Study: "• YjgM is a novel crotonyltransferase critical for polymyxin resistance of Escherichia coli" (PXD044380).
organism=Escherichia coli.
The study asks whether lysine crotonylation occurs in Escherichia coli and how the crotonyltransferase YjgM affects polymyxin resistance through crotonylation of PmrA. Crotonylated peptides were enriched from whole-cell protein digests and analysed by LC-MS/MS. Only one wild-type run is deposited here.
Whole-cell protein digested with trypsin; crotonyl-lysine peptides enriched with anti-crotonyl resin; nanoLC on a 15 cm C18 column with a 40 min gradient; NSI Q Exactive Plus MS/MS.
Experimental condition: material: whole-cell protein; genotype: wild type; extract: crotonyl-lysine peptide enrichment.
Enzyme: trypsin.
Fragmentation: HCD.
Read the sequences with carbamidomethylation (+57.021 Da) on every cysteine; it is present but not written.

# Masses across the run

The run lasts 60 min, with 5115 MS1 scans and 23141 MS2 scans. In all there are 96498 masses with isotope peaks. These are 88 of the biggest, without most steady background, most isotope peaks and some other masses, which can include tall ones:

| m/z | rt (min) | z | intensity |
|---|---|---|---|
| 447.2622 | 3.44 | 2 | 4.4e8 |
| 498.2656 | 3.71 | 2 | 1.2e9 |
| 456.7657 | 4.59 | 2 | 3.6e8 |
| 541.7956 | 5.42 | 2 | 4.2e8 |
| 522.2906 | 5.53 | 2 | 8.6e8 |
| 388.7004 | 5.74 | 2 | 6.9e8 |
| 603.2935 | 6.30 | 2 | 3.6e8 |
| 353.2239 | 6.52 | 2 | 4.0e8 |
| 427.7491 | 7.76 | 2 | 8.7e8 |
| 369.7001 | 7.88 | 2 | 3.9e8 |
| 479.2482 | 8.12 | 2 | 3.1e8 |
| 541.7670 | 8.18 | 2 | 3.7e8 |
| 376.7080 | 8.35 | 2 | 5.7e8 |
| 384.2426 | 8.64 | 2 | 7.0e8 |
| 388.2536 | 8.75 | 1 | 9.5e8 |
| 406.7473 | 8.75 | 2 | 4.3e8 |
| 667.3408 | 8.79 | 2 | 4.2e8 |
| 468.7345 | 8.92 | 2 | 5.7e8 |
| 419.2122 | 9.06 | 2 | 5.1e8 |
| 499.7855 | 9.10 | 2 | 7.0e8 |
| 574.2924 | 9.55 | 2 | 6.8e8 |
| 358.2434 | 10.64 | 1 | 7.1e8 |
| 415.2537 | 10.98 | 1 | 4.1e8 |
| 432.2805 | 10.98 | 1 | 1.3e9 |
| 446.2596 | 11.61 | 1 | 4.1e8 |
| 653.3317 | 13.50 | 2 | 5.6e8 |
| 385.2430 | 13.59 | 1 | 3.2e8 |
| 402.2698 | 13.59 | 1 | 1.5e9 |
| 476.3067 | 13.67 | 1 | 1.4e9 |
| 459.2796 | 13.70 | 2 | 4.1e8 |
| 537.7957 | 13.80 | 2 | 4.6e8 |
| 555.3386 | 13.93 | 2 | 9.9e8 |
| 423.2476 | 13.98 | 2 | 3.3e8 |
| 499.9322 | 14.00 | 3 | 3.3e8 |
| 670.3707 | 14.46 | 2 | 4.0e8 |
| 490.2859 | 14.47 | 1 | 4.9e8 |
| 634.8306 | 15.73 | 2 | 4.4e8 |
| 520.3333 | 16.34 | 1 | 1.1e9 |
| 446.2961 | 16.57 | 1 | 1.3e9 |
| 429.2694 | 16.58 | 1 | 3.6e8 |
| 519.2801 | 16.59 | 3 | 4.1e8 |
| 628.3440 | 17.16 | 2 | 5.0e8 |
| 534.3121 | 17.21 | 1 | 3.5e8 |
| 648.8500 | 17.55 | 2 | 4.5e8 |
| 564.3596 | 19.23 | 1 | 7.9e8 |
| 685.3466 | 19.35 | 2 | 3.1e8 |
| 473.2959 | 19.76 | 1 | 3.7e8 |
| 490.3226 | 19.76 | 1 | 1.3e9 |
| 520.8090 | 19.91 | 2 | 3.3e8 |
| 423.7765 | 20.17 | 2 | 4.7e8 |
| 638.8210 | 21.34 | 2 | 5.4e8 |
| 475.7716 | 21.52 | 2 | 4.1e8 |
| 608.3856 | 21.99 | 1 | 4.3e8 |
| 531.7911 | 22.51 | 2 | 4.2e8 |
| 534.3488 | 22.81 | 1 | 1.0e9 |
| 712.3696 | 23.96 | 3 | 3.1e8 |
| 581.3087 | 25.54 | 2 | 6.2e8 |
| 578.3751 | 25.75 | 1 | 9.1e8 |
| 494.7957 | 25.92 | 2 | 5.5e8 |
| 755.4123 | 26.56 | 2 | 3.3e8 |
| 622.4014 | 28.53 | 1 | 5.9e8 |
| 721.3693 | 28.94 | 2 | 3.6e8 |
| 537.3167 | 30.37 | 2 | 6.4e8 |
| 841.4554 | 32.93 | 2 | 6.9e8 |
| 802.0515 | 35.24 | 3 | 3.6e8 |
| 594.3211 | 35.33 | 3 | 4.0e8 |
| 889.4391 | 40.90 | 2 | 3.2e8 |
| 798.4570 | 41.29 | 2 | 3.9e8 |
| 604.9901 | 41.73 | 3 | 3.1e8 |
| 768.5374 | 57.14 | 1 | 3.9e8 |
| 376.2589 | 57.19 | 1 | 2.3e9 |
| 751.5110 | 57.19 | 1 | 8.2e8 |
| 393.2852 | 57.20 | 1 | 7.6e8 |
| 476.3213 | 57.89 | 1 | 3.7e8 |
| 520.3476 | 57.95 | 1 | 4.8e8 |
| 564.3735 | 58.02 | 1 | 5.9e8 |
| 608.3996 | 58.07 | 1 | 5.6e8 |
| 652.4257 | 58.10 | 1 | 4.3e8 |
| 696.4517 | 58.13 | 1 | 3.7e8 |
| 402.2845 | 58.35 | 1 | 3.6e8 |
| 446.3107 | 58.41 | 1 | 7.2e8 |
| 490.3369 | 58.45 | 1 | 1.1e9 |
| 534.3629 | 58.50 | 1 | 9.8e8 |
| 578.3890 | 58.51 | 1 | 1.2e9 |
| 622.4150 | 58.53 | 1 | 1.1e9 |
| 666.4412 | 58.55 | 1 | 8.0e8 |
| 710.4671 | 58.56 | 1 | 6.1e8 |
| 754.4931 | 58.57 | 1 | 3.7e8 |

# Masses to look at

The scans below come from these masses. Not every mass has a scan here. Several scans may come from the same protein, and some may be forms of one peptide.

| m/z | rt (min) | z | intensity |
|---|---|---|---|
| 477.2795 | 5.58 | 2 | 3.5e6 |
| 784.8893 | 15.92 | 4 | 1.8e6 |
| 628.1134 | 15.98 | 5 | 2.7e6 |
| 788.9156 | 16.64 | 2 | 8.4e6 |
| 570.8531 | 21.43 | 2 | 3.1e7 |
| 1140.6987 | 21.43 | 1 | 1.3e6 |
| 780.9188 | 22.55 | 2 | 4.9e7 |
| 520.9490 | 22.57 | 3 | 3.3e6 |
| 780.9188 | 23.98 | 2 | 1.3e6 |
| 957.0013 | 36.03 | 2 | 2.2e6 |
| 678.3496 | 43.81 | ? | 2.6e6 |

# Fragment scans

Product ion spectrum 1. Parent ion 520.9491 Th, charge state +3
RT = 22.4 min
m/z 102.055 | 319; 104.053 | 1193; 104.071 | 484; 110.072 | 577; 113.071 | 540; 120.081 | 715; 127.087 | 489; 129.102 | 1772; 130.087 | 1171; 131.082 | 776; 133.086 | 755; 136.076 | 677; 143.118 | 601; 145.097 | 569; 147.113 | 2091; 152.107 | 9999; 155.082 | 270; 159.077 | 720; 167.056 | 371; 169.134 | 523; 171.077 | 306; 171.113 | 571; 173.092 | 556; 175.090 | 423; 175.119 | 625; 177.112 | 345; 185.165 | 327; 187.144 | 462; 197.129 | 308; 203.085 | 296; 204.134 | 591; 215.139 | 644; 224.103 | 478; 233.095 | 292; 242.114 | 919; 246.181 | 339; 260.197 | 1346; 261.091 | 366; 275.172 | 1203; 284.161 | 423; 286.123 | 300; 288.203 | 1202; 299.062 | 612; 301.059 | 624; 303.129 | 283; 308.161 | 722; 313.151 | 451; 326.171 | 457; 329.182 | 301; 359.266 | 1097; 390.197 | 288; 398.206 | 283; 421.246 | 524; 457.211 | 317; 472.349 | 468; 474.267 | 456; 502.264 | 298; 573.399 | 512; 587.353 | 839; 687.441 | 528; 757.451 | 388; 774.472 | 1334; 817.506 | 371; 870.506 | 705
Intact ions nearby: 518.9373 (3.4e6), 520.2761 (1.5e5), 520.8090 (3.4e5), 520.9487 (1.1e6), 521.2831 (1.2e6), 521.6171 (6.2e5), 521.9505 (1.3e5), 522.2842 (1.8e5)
Interpreted peaks: y1 = 147.113, y2 = 260.197, y3 = 359.266, y4 = 472.349, y5 = 573.399, y6 = 687.441, y7 = 774.472, b2 = 159.077, y1-H2O = 129.102, y1-NH3 = 130.087, y7-NH3 = 757.451, b3-H2O = 242.114, b4-H2O = 313.151, a2 = 131.082, internal SNT = 303.129, internal NTI = 329.182, internal K[Crotonyl]SN = 398.206, internal MEK[Crotonyl] = 457.211, imm(E) = 102.055, imm(M) = 104.053
Peptide matches:
#1 ASTAMEK[Crotonyl]SNTIVLK: 0.99
Protein: Large ribosomal subunit protein uL23 (rplW, P0ADZ2)

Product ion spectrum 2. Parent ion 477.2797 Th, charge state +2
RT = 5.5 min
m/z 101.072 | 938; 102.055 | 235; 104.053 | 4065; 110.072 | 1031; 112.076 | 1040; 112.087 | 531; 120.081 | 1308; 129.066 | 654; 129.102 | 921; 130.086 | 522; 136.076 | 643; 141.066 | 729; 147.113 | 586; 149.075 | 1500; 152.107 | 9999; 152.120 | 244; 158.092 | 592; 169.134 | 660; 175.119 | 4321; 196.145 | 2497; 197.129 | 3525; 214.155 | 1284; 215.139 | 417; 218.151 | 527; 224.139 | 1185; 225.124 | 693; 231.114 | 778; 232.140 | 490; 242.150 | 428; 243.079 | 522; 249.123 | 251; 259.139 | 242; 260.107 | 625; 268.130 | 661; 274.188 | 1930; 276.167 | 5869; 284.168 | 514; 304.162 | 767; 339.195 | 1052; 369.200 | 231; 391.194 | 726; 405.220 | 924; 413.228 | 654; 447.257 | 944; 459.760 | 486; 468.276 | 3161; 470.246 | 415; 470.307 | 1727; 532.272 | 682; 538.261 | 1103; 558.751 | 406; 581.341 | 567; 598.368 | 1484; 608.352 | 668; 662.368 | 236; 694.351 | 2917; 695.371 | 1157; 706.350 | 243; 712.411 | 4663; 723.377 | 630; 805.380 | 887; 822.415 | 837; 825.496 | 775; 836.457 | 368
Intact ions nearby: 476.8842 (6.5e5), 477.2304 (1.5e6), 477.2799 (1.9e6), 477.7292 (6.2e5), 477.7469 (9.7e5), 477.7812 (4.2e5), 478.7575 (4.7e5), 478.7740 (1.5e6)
Interpreted peaks: y1 = 175.119, y2 = 274.188, y3 = 470.307, y4 = 598.368, y5 = 712.411, y6 = 825.496, b2 = 242.150, y1-NH3 = 158.092, y4-NH3 = 581.341, b2-H2O = 224.139, b2-NH3 = 225.124, b5-H2O = 662.368, a1 = 101.072, a2 = 214.155, prec-H2O^2 = 468.276, imm(R-NH3) = 112.087
Peptide matches:
#1 QLNQK[Crotonyl]VR: 0.99
Protein: Ribonuclease E (rne, P21513)

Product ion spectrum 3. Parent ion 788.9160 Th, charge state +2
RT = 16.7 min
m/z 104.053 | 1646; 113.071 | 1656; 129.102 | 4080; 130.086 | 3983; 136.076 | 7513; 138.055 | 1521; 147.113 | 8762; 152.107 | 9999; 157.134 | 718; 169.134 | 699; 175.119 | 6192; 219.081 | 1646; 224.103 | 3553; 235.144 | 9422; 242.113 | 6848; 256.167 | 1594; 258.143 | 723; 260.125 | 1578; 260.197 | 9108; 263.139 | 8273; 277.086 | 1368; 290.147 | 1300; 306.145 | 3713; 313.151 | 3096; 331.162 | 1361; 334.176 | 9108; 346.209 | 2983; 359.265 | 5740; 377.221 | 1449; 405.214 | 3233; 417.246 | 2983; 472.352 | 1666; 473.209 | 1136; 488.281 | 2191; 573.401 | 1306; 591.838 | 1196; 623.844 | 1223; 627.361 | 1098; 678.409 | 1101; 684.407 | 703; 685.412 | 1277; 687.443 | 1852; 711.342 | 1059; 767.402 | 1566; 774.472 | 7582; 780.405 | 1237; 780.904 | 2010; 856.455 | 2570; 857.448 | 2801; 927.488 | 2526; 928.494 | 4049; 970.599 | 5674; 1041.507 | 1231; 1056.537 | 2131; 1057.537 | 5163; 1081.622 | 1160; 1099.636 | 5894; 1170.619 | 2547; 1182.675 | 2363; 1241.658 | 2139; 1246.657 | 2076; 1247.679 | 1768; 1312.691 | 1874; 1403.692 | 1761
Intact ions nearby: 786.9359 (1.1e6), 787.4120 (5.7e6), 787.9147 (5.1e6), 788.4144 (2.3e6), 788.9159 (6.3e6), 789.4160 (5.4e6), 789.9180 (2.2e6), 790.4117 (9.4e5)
Against scan 1, this peptide measures about 15.99 Da heavier. Shared peaks include that scan's y1, y2, y3, y4, y5, y6 and y7.
Interpreted peaks: y1 = 147.113, y2 = 260.197, y3 = 359.265, y4 = 472.352, y5 = 573.401, y6 = 687.443, y7 = 774.472, y8 = 970.599, y9 = 1099.636, y10 = 1246.657, y10^2 = 623.844, b3 = 260.125, b4 = 331.162, y1-H2O = 129.102, y1-NH3 = 130.086, y9-H2O = 1081.622, y10-CH4SO = 1182.675, y10-CH4SO^2 = 591.838, b3-H2O = 242.113, b4-H2O = 313.151, prec-NH3^2 = 780.405, internal M[Oxidation]EK[Crotonyl] = 473.209, imm(M) = 104.053, prec-NH3^2 iso1 = 780.904
Peptide matches:
#1 ASTAM[Oxidation]EK[Crotonyl]SNTIVLK: 0.99
Protein: Large ribosomal subunit protein uL23 (rplW, P0ADZ2)

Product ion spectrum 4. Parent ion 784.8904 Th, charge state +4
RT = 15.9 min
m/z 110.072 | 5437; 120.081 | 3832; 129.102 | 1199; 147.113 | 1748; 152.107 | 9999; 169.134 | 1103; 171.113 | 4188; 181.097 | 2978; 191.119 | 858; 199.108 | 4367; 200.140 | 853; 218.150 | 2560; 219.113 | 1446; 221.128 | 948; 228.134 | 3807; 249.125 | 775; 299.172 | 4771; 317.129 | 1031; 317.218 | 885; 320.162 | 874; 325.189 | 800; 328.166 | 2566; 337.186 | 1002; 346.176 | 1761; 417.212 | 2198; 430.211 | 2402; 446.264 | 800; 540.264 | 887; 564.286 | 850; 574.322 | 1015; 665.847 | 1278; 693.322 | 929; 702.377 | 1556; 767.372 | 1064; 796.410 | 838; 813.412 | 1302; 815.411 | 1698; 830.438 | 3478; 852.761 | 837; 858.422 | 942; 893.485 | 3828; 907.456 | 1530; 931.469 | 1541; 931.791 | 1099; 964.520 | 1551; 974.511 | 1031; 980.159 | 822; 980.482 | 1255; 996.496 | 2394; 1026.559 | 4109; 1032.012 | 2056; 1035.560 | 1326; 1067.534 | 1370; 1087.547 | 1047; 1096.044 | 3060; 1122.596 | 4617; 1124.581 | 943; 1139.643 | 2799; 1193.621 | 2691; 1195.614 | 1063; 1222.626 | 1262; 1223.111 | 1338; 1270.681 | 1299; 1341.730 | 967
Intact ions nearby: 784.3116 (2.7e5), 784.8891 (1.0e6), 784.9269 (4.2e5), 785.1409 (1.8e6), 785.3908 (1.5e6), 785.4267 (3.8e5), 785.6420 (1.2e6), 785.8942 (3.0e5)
Interpreted peaks: y8 = 893.485, y9 = 964.520, y10 = 1035.560, y11 = 1122.596, y12 = 1193.621, y13^2 = 665.847, y20^2 = 996.496, y21^2 = 1032.012, y22^2 = 1067.534, y23^2 = 1096.044, y24^3 = 796.410, y25^2 = 1222.626, y25^3 = 815.411, y26^3 = 858.422, y27^3 = 907.456, y29^3 = 980.159, b2 = 199.108, b3 = 346.176, b4 = 417.212, b5 = 564.286, b6 = 693.322, b28^3 = 931.791, b2-H2O = 181.097, b3-H2O = 328.166, a2 = 171.113, internal FA-CO = 191.119, internal FA = 219.113, internal TF-CO = 221.128, internal TF = 249.125, internal TFA = 320.162, internal K[Crotonyl]GA = 325.189, imm(H) = 110.072, imm(F) = 120.081
Peptide matches:
#1 PTFAFEGK[Crotonyl]GAAGGHTATHHASAAPARPQPVE: 0.90
Protein: Ribonuclease E (rne, P21513)

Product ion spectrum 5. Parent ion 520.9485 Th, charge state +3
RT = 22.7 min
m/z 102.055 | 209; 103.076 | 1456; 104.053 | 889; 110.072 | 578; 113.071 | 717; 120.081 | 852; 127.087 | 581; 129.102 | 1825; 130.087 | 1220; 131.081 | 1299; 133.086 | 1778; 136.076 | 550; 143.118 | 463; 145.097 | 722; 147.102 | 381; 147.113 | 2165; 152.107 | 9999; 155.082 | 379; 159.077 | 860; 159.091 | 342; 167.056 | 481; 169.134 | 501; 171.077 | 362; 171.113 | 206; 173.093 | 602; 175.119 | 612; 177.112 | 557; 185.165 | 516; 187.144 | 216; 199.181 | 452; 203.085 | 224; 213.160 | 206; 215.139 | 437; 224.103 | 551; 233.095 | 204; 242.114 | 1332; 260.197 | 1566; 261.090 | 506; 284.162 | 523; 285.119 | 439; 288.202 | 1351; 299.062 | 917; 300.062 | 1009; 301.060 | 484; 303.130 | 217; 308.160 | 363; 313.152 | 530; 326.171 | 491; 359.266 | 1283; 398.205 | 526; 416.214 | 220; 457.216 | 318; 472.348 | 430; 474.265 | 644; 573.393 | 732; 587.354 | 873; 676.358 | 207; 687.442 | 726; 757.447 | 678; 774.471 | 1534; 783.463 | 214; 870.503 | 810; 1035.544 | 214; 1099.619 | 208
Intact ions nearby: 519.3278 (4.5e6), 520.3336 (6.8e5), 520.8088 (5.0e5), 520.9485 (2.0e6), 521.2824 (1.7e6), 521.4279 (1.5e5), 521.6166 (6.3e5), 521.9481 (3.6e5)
Same precursor as scan 1 and at about the same time. Recurring here: scan 1's b2, y1, y2, y3, y4, y5, y6 and y7.
Interpreted peaks: y1 = 147.113, y2 = 260.197, y3 = 359.266, y4 = 472.348, y5 = 573.393, y6 = 687.442, y7 = 774.471, y9 = 1099.619, b2 = 159.077, y1-H2O = 129.102, y1-NH3 = 130.087, y7-NH3 = 757.447, b3-H2O = 242.114, b4-H2O = 313.152, a2 = 131.081, internal SNT-H2O = 285.119, internal SNT = 303.130, internal K[Crotonyl]SN = 398.205, internal SNTI = 416.214, imm(E) = 102.055, imm(M) = 104.053
Peptide matches:
#1 ASTAMEK[Crotonyl]SNTIVLK: 0.99
Protein: Large ribosomal subunit protein uL23 (rplW, P0ADZ2)

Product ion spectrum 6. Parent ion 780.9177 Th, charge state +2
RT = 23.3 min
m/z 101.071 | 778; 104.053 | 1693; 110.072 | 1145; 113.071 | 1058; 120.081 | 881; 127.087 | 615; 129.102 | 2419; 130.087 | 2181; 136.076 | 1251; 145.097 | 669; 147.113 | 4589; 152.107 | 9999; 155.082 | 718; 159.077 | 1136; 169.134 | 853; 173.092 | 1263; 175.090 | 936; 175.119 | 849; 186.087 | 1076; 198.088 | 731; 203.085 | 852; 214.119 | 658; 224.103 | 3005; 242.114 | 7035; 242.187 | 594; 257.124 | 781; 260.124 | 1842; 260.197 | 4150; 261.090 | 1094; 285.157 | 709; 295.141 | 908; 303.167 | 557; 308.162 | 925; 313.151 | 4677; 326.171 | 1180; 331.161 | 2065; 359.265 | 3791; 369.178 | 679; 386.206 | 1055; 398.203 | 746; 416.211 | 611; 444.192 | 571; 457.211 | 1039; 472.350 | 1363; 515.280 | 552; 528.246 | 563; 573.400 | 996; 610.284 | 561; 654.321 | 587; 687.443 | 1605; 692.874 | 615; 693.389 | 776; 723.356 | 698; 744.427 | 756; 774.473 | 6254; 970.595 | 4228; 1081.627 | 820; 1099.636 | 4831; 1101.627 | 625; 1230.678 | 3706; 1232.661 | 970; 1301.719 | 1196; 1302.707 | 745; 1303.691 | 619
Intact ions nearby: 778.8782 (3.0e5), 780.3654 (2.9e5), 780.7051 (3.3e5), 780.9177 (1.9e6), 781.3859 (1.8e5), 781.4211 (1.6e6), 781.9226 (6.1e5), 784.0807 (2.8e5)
Same neutral mass as scan 5, at another charge. The peaks in common include that scan's y1, y2, y3, y4, y5, y6, y7 and y9.
Interpreted peaks: y1 = 147.113, y2 = 260.197, y3 = 359.265, y4 = 472.350, y5 = 573.400, y6 = 687.443, y7 = 774.473, y8 = 970.595, y9 = 1099.636, y10 = 1230.678, y11 = 1301.719, b2 = 159.077, b3 = 260.124, b4 = 331.161, y1-H2O = 129.102, y1-NH3 = 130.087, y2-H2O = 242.187, y9-H2O = 1081.627, y12-H2O^2 = 692.874, b3-H2O = 242.114, b4-H2O = 313.151, b5-H2O = 444.192, a4 = 303.167, internal TA-CO = 145.097, internal TA-H2O = 155.082, internal TA = 173.092, internal AM-CO = 175.090, internal AM = 203.085, internal ME = 261.090, internal EK[Crotonyl]-H2O = 308.162, internal EK[Crotonyl] = 326.171, internal K[Crotonyl]SN = 398.203, internal MEK[Crotonyl] = 457.211, internal AMEK[Crotonyl] = 528.246, imm(M) = 104.053
Peptide matches:
#1 ASTAMEK[Crotonyl]SNTIVLK: 0.99
Protein: Large ribosomal subunit protein uL23 (rplW, P0ADZ2)

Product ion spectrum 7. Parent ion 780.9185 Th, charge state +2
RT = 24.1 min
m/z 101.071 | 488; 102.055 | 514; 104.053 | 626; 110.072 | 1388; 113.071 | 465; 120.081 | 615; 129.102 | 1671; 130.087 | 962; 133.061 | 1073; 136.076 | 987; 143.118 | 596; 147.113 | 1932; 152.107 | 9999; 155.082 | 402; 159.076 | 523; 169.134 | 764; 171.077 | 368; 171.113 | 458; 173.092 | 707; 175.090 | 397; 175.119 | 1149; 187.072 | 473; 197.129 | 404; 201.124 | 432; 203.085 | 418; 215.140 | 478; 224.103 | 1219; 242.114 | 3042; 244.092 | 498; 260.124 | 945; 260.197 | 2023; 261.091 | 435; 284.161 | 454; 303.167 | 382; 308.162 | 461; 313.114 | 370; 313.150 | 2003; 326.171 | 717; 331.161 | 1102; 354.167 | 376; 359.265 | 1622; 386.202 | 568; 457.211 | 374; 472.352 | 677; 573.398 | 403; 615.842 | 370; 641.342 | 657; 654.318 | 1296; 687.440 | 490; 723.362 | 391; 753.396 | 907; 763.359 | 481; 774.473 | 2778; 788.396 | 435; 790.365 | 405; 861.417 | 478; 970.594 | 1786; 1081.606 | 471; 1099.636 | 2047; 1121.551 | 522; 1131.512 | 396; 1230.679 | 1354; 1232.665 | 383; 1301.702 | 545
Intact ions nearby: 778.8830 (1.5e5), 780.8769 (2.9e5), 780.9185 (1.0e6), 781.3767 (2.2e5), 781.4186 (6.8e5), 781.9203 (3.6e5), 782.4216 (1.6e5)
Same neutral mass as scan 5, in a different charge state. The peaks in common include that scan's y1, y2, y3, y4, y5, y6, y7 and y9.
Interpreted peaks: y1 = 147.113, y2 = 260.197, y3 = 359.265, y4 = 472.352, y5 = 573.398, y6 = 687.440, y7 = 774.473, y8 = 970.594, y9 = 1099.636, y10 = 1230.679, y10^2 = 615.842, b2 = 159.076, b3 = 260.124, b4 = 331.161, y1-H2O = 129.102, y1-NH3 = 130.087, b3-H2O = 242.114, b4-H2O = 313.150, a4 = 303.167, internal TA-H2O = 155.082, internal TA = 173.092, internal AM-CO = 175.090, internal TI-H2O = 197.129, internal AM = 203.085, internal TI = 215.140, internal ME = 261.091, internal K[Crotonyl]S = 284.161, internal EK[Crotonyl]-H2O = 308.162, internal EK[Crotonyl] = 326.171, internal MEK[Crotonyl] = 457.211, imm(E) = 102.055, imm(M) = 104.053
Peptide matches:
#1 ASTAMEK[Crotonyl]SNTIVLK: 0.99
Protein: Large ribosomal subunit protein uL23 (rplW, P0ADZ2)

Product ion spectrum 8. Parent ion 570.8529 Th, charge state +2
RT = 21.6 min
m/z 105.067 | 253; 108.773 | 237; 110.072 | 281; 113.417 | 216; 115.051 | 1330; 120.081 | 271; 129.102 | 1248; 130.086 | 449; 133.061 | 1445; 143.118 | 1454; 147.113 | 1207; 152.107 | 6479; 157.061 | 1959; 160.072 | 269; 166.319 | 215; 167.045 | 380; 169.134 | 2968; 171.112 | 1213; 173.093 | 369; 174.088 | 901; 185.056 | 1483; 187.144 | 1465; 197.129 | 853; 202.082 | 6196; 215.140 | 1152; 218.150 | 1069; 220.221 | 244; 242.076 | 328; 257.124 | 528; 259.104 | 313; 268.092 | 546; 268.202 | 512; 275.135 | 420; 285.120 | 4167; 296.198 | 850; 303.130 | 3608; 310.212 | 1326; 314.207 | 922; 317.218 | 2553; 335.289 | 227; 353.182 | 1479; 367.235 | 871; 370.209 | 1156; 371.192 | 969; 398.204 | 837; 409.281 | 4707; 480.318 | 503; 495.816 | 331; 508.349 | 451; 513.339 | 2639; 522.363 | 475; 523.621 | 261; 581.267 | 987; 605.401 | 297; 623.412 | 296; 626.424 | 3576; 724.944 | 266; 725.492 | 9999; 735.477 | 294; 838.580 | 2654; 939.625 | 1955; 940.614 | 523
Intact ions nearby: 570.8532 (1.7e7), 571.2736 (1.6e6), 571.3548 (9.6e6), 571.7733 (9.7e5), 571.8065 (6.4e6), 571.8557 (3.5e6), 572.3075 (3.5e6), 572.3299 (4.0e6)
Interpreted peaks: y1 = 147.113, y2 = 218.150, y3 = 317.218, y4 = 513.339, y5 = 626.424, y6 = 725.492, y7 = 838.580, y8 = 939.625, b2 = 202.082, b3 = 303.130, y1-H2O = 129.102, y1-NH3 = 130.086, b2-NH3 = 185.056, b3-H2O = 285.120, b4-H2O = 398.204, a2 = 174.088, a3 = 275.135, internal VA-CO = 143.118, internal VA = 171.112, internal TI-CO = 187.144, internal TI-H2O = 197.129, internal TI = 215.140, internal K[Crotonyl]V-CO = 268.202, internal K[Crotonyl]V = 296.198, internal LK[Crotonyl] = 310.212, internal TIV = 314.207, internal K[Crotonyl]VA = 367.235, internal VLK[Crotonyl] = 409.281, internal LK[Crotonyl]VA = 480.318, internal VLK[Crotonyl]V = 508.349, internal IVLK[Crotonyl] = 522.363
Peptide matches:
#1 SNTIVLK[Crotonyl]VAK: 0.99
Protein: Large ribosomal subunit protein uL23 (rplW, P0ADZ2)

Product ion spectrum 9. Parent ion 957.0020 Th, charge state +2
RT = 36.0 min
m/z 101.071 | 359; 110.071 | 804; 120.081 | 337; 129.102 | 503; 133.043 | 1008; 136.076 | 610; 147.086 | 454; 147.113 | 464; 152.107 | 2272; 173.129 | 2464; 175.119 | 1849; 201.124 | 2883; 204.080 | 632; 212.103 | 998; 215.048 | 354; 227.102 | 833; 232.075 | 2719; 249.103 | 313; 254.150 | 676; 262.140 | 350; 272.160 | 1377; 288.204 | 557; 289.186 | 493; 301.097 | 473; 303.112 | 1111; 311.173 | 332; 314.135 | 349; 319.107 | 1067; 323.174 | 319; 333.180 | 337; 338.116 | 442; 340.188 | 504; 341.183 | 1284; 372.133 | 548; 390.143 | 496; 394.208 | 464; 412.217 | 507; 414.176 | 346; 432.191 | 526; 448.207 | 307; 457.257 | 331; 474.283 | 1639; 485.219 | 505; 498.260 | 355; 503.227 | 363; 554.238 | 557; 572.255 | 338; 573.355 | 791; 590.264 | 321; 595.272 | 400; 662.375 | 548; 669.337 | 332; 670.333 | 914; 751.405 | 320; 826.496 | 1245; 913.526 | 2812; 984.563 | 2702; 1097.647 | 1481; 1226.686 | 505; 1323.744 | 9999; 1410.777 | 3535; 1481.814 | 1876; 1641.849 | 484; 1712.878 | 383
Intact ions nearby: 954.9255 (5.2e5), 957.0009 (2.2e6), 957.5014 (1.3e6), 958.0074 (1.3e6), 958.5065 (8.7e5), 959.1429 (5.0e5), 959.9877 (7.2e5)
Interpreted peaks: y1 = 175.119, y2 = 288.204, y3 = 474.283, y4 = 573.355, y6 = 826.496, y7 = 913.526, y8 = 984.563, y9 = 1097.647, y10 = 1226.686, y11 = 1323.744, y11^2 = 662.375, y12 = 1410.777, y13 = 1481.814, y14 = 1641.849, y15 = 1712.878, b2 = 201.124, b3 = 272.160, b4 = 432.191, b5 = 503.227, b6 = 590.264, y3-NH3 = 457.257, b3-H2O = 254.150, b5-H2O = 485.219, b6-H2O = 572.255, a2 = 173.129, internal AC-CO = 204.080, internal PE = 227.102, internal AC = 232.075, internal CAS-H2O = 301.097, internal ACA = 303.112, internal SPE = 314.135, internal CAS = 319.107, internal SGK[Crotonyl]-H2O = 323.174, internal PEL = 340.188, internal SGK[Crotonyl] = 341.183, internal ACAS = 390.143, internal ASGK[Crotonyl] = 412.217, internal PELAS = 498.260, imm(C(cam)) = 133.043
Peptide matches:
#1 TVACASPELASGK[Crotonyl]VWIR: 0.90
Protein: Ribonuclease E (rne, P21513)

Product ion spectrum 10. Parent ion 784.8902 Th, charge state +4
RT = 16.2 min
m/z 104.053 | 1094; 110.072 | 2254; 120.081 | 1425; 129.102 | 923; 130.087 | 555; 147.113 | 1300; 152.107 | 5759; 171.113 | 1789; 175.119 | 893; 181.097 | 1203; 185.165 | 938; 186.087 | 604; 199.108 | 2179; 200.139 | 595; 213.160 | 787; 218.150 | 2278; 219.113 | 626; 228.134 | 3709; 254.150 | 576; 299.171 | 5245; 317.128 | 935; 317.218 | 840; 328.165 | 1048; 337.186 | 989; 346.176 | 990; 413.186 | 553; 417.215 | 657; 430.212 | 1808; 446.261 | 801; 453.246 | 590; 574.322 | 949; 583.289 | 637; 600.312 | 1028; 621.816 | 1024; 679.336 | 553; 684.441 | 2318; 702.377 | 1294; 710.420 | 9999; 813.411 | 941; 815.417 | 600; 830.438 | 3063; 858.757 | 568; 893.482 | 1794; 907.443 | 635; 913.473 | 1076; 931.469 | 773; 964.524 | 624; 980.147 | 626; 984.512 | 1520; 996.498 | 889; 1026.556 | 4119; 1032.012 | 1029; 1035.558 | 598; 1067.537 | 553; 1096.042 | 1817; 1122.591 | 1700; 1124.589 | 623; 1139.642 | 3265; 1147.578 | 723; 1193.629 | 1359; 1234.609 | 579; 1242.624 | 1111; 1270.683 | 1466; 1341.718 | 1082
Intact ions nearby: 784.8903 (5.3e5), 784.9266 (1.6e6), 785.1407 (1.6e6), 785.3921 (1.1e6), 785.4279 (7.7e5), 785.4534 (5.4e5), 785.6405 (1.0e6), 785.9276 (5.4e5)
Interpreted peaks: y8 = 893.482, y9 = 964.524, y10 = 1035.558, y11 = 1122.591, y12 = 1193.629, y20^2 = 996.498, y21^2 = 1032.012, y22^2 = 1067.537, y23^2 = 1096.042, y25^3 = 815.417, y27^3 = 907.443, y29^3 = 980.147, b2 = 199.108, b3 = 346.176, b4 = 417.215, b2-H2O = 181.097, b3-H2O = 328.165, a2 = 171.113, internal AGG = 186.087, imm(H) = 110.072, imm(F) = 120.081
Peptide matches:
#1 PTFAFEGK[Crotonyl]GAAGGHTATHHASAAPARPQPVE: 0.40
Protein: Ribonuclease E (rne, P21513), if the peptide is right

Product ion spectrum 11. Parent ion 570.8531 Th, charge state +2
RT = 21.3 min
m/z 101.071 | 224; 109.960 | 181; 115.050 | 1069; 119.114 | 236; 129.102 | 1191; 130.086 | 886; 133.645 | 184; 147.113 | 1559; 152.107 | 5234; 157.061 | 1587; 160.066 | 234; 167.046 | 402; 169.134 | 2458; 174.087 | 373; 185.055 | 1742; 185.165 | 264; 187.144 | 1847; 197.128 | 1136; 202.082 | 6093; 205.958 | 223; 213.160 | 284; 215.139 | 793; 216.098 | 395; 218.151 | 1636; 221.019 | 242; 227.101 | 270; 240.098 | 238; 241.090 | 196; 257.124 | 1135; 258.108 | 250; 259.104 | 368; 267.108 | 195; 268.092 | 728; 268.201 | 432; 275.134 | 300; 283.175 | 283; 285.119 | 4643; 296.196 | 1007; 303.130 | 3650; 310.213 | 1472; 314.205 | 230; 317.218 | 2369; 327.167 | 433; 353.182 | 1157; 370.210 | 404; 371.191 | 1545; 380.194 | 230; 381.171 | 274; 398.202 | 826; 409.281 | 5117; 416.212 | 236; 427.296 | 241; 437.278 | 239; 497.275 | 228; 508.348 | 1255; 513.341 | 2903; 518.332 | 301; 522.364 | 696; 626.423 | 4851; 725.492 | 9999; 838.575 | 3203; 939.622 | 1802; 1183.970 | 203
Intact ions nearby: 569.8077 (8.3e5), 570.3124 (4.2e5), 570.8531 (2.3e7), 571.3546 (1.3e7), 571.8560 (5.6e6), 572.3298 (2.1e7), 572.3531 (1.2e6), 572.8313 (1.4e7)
Same precursor as scan 8 and at about the same time. Shared peaks include scan 8's y1, y2, y3, y4, y5, y6, y7 and y8.
Interpreted peaks: y1 = 147.113, y2 = 218.151, y3 = 317.218, y4 = 513.341, y5 = 626.423, y6 = 725.492, y7 = 838.575, y8 = 939.622, b2 = 202.082, b3 = 303.130, b4 = 416.212, y1-H2O = 129.102, y1-NH3 = 130.086, y9-H2O^2 = 518.332, b2-NH3 = 185.055, b3-H2O = 285.119, b4-H2O = 398.202, b5-H2O = 497.275, a2 = 174.087, a3 = 275.134, internal IV-CO = 185.165, internal TI-CO = 187.144, internal TI-H2O = 197.128, internal IV = 213.160, internal TI = 215.139, internal NT = 216.098, internal K[Crotonyl]V-CO = 268.201, internal K[Crotonyl]V = 296.196, internal LK[Crotonyl] = 310.213, internal TIV = 314.205, internal VLK[Crotonyl] = 409.281, internal VLK[Crotonyl]V = 508.348, internal IVLK[Crotonyl] = 522.364
Peptide matches:
#1 SNTIVLK[Crotonyl]VAK: 0.99
Protein: Large ribosomal subunit protein uL23 (rplW, P0ADZ2)

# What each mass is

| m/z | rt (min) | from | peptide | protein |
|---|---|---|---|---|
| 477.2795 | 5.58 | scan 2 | QLNQK[Crotonyl]VR | rne |
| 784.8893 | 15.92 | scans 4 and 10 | PTFAFEGK[Crotonyl]GAAGGHTATHHASAAPARPQPVE | rne |
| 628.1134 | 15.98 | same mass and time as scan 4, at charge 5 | PTFAFEGK[Crotonyl]GAAGGHTATHHASAAPARPQPVE | rne |
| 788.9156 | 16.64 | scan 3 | ASTAM[Oxidation]EK[Crotonyl]SNTIVLK | rplW |
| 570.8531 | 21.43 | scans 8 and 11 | SNTIVLK[Crotonyl]VAK | rplW |
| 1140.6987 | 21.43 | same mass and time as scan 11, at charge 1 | SNTIVLK[Crotonyl]VAK | rplW |
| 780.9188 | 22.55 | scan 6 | ASTAMEK[Crotonyl]SNTIVLK | rplW |
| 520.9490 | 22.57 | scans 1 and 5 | ASTAMEK[Crotonyl]SNTIVLK | rplW |
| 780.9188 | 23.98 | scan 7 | ASTAMEK[Crotonyl]SNTIVLK | rplW |
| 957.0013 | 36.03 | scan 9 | TVACASPELASGK[Crotonyl]VWIR | rne |
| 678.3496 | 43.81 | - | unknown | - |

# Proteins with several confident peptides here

- Scans 1, 3, 5, 6, 7, 8 and 11: 2 peptides of Large ribosomal subunit protein uL23 (rplW, P0ADZ2). These scans cover residues 20-36 of its 100 residues.
- Scans 2, 4 and 9: 3 peptides of Ribonuclease E (rne, P21513). These scans cover residues 724-730, 829-845 and 1031-1061 of its 1061 residues. Scan 10 may belong here too.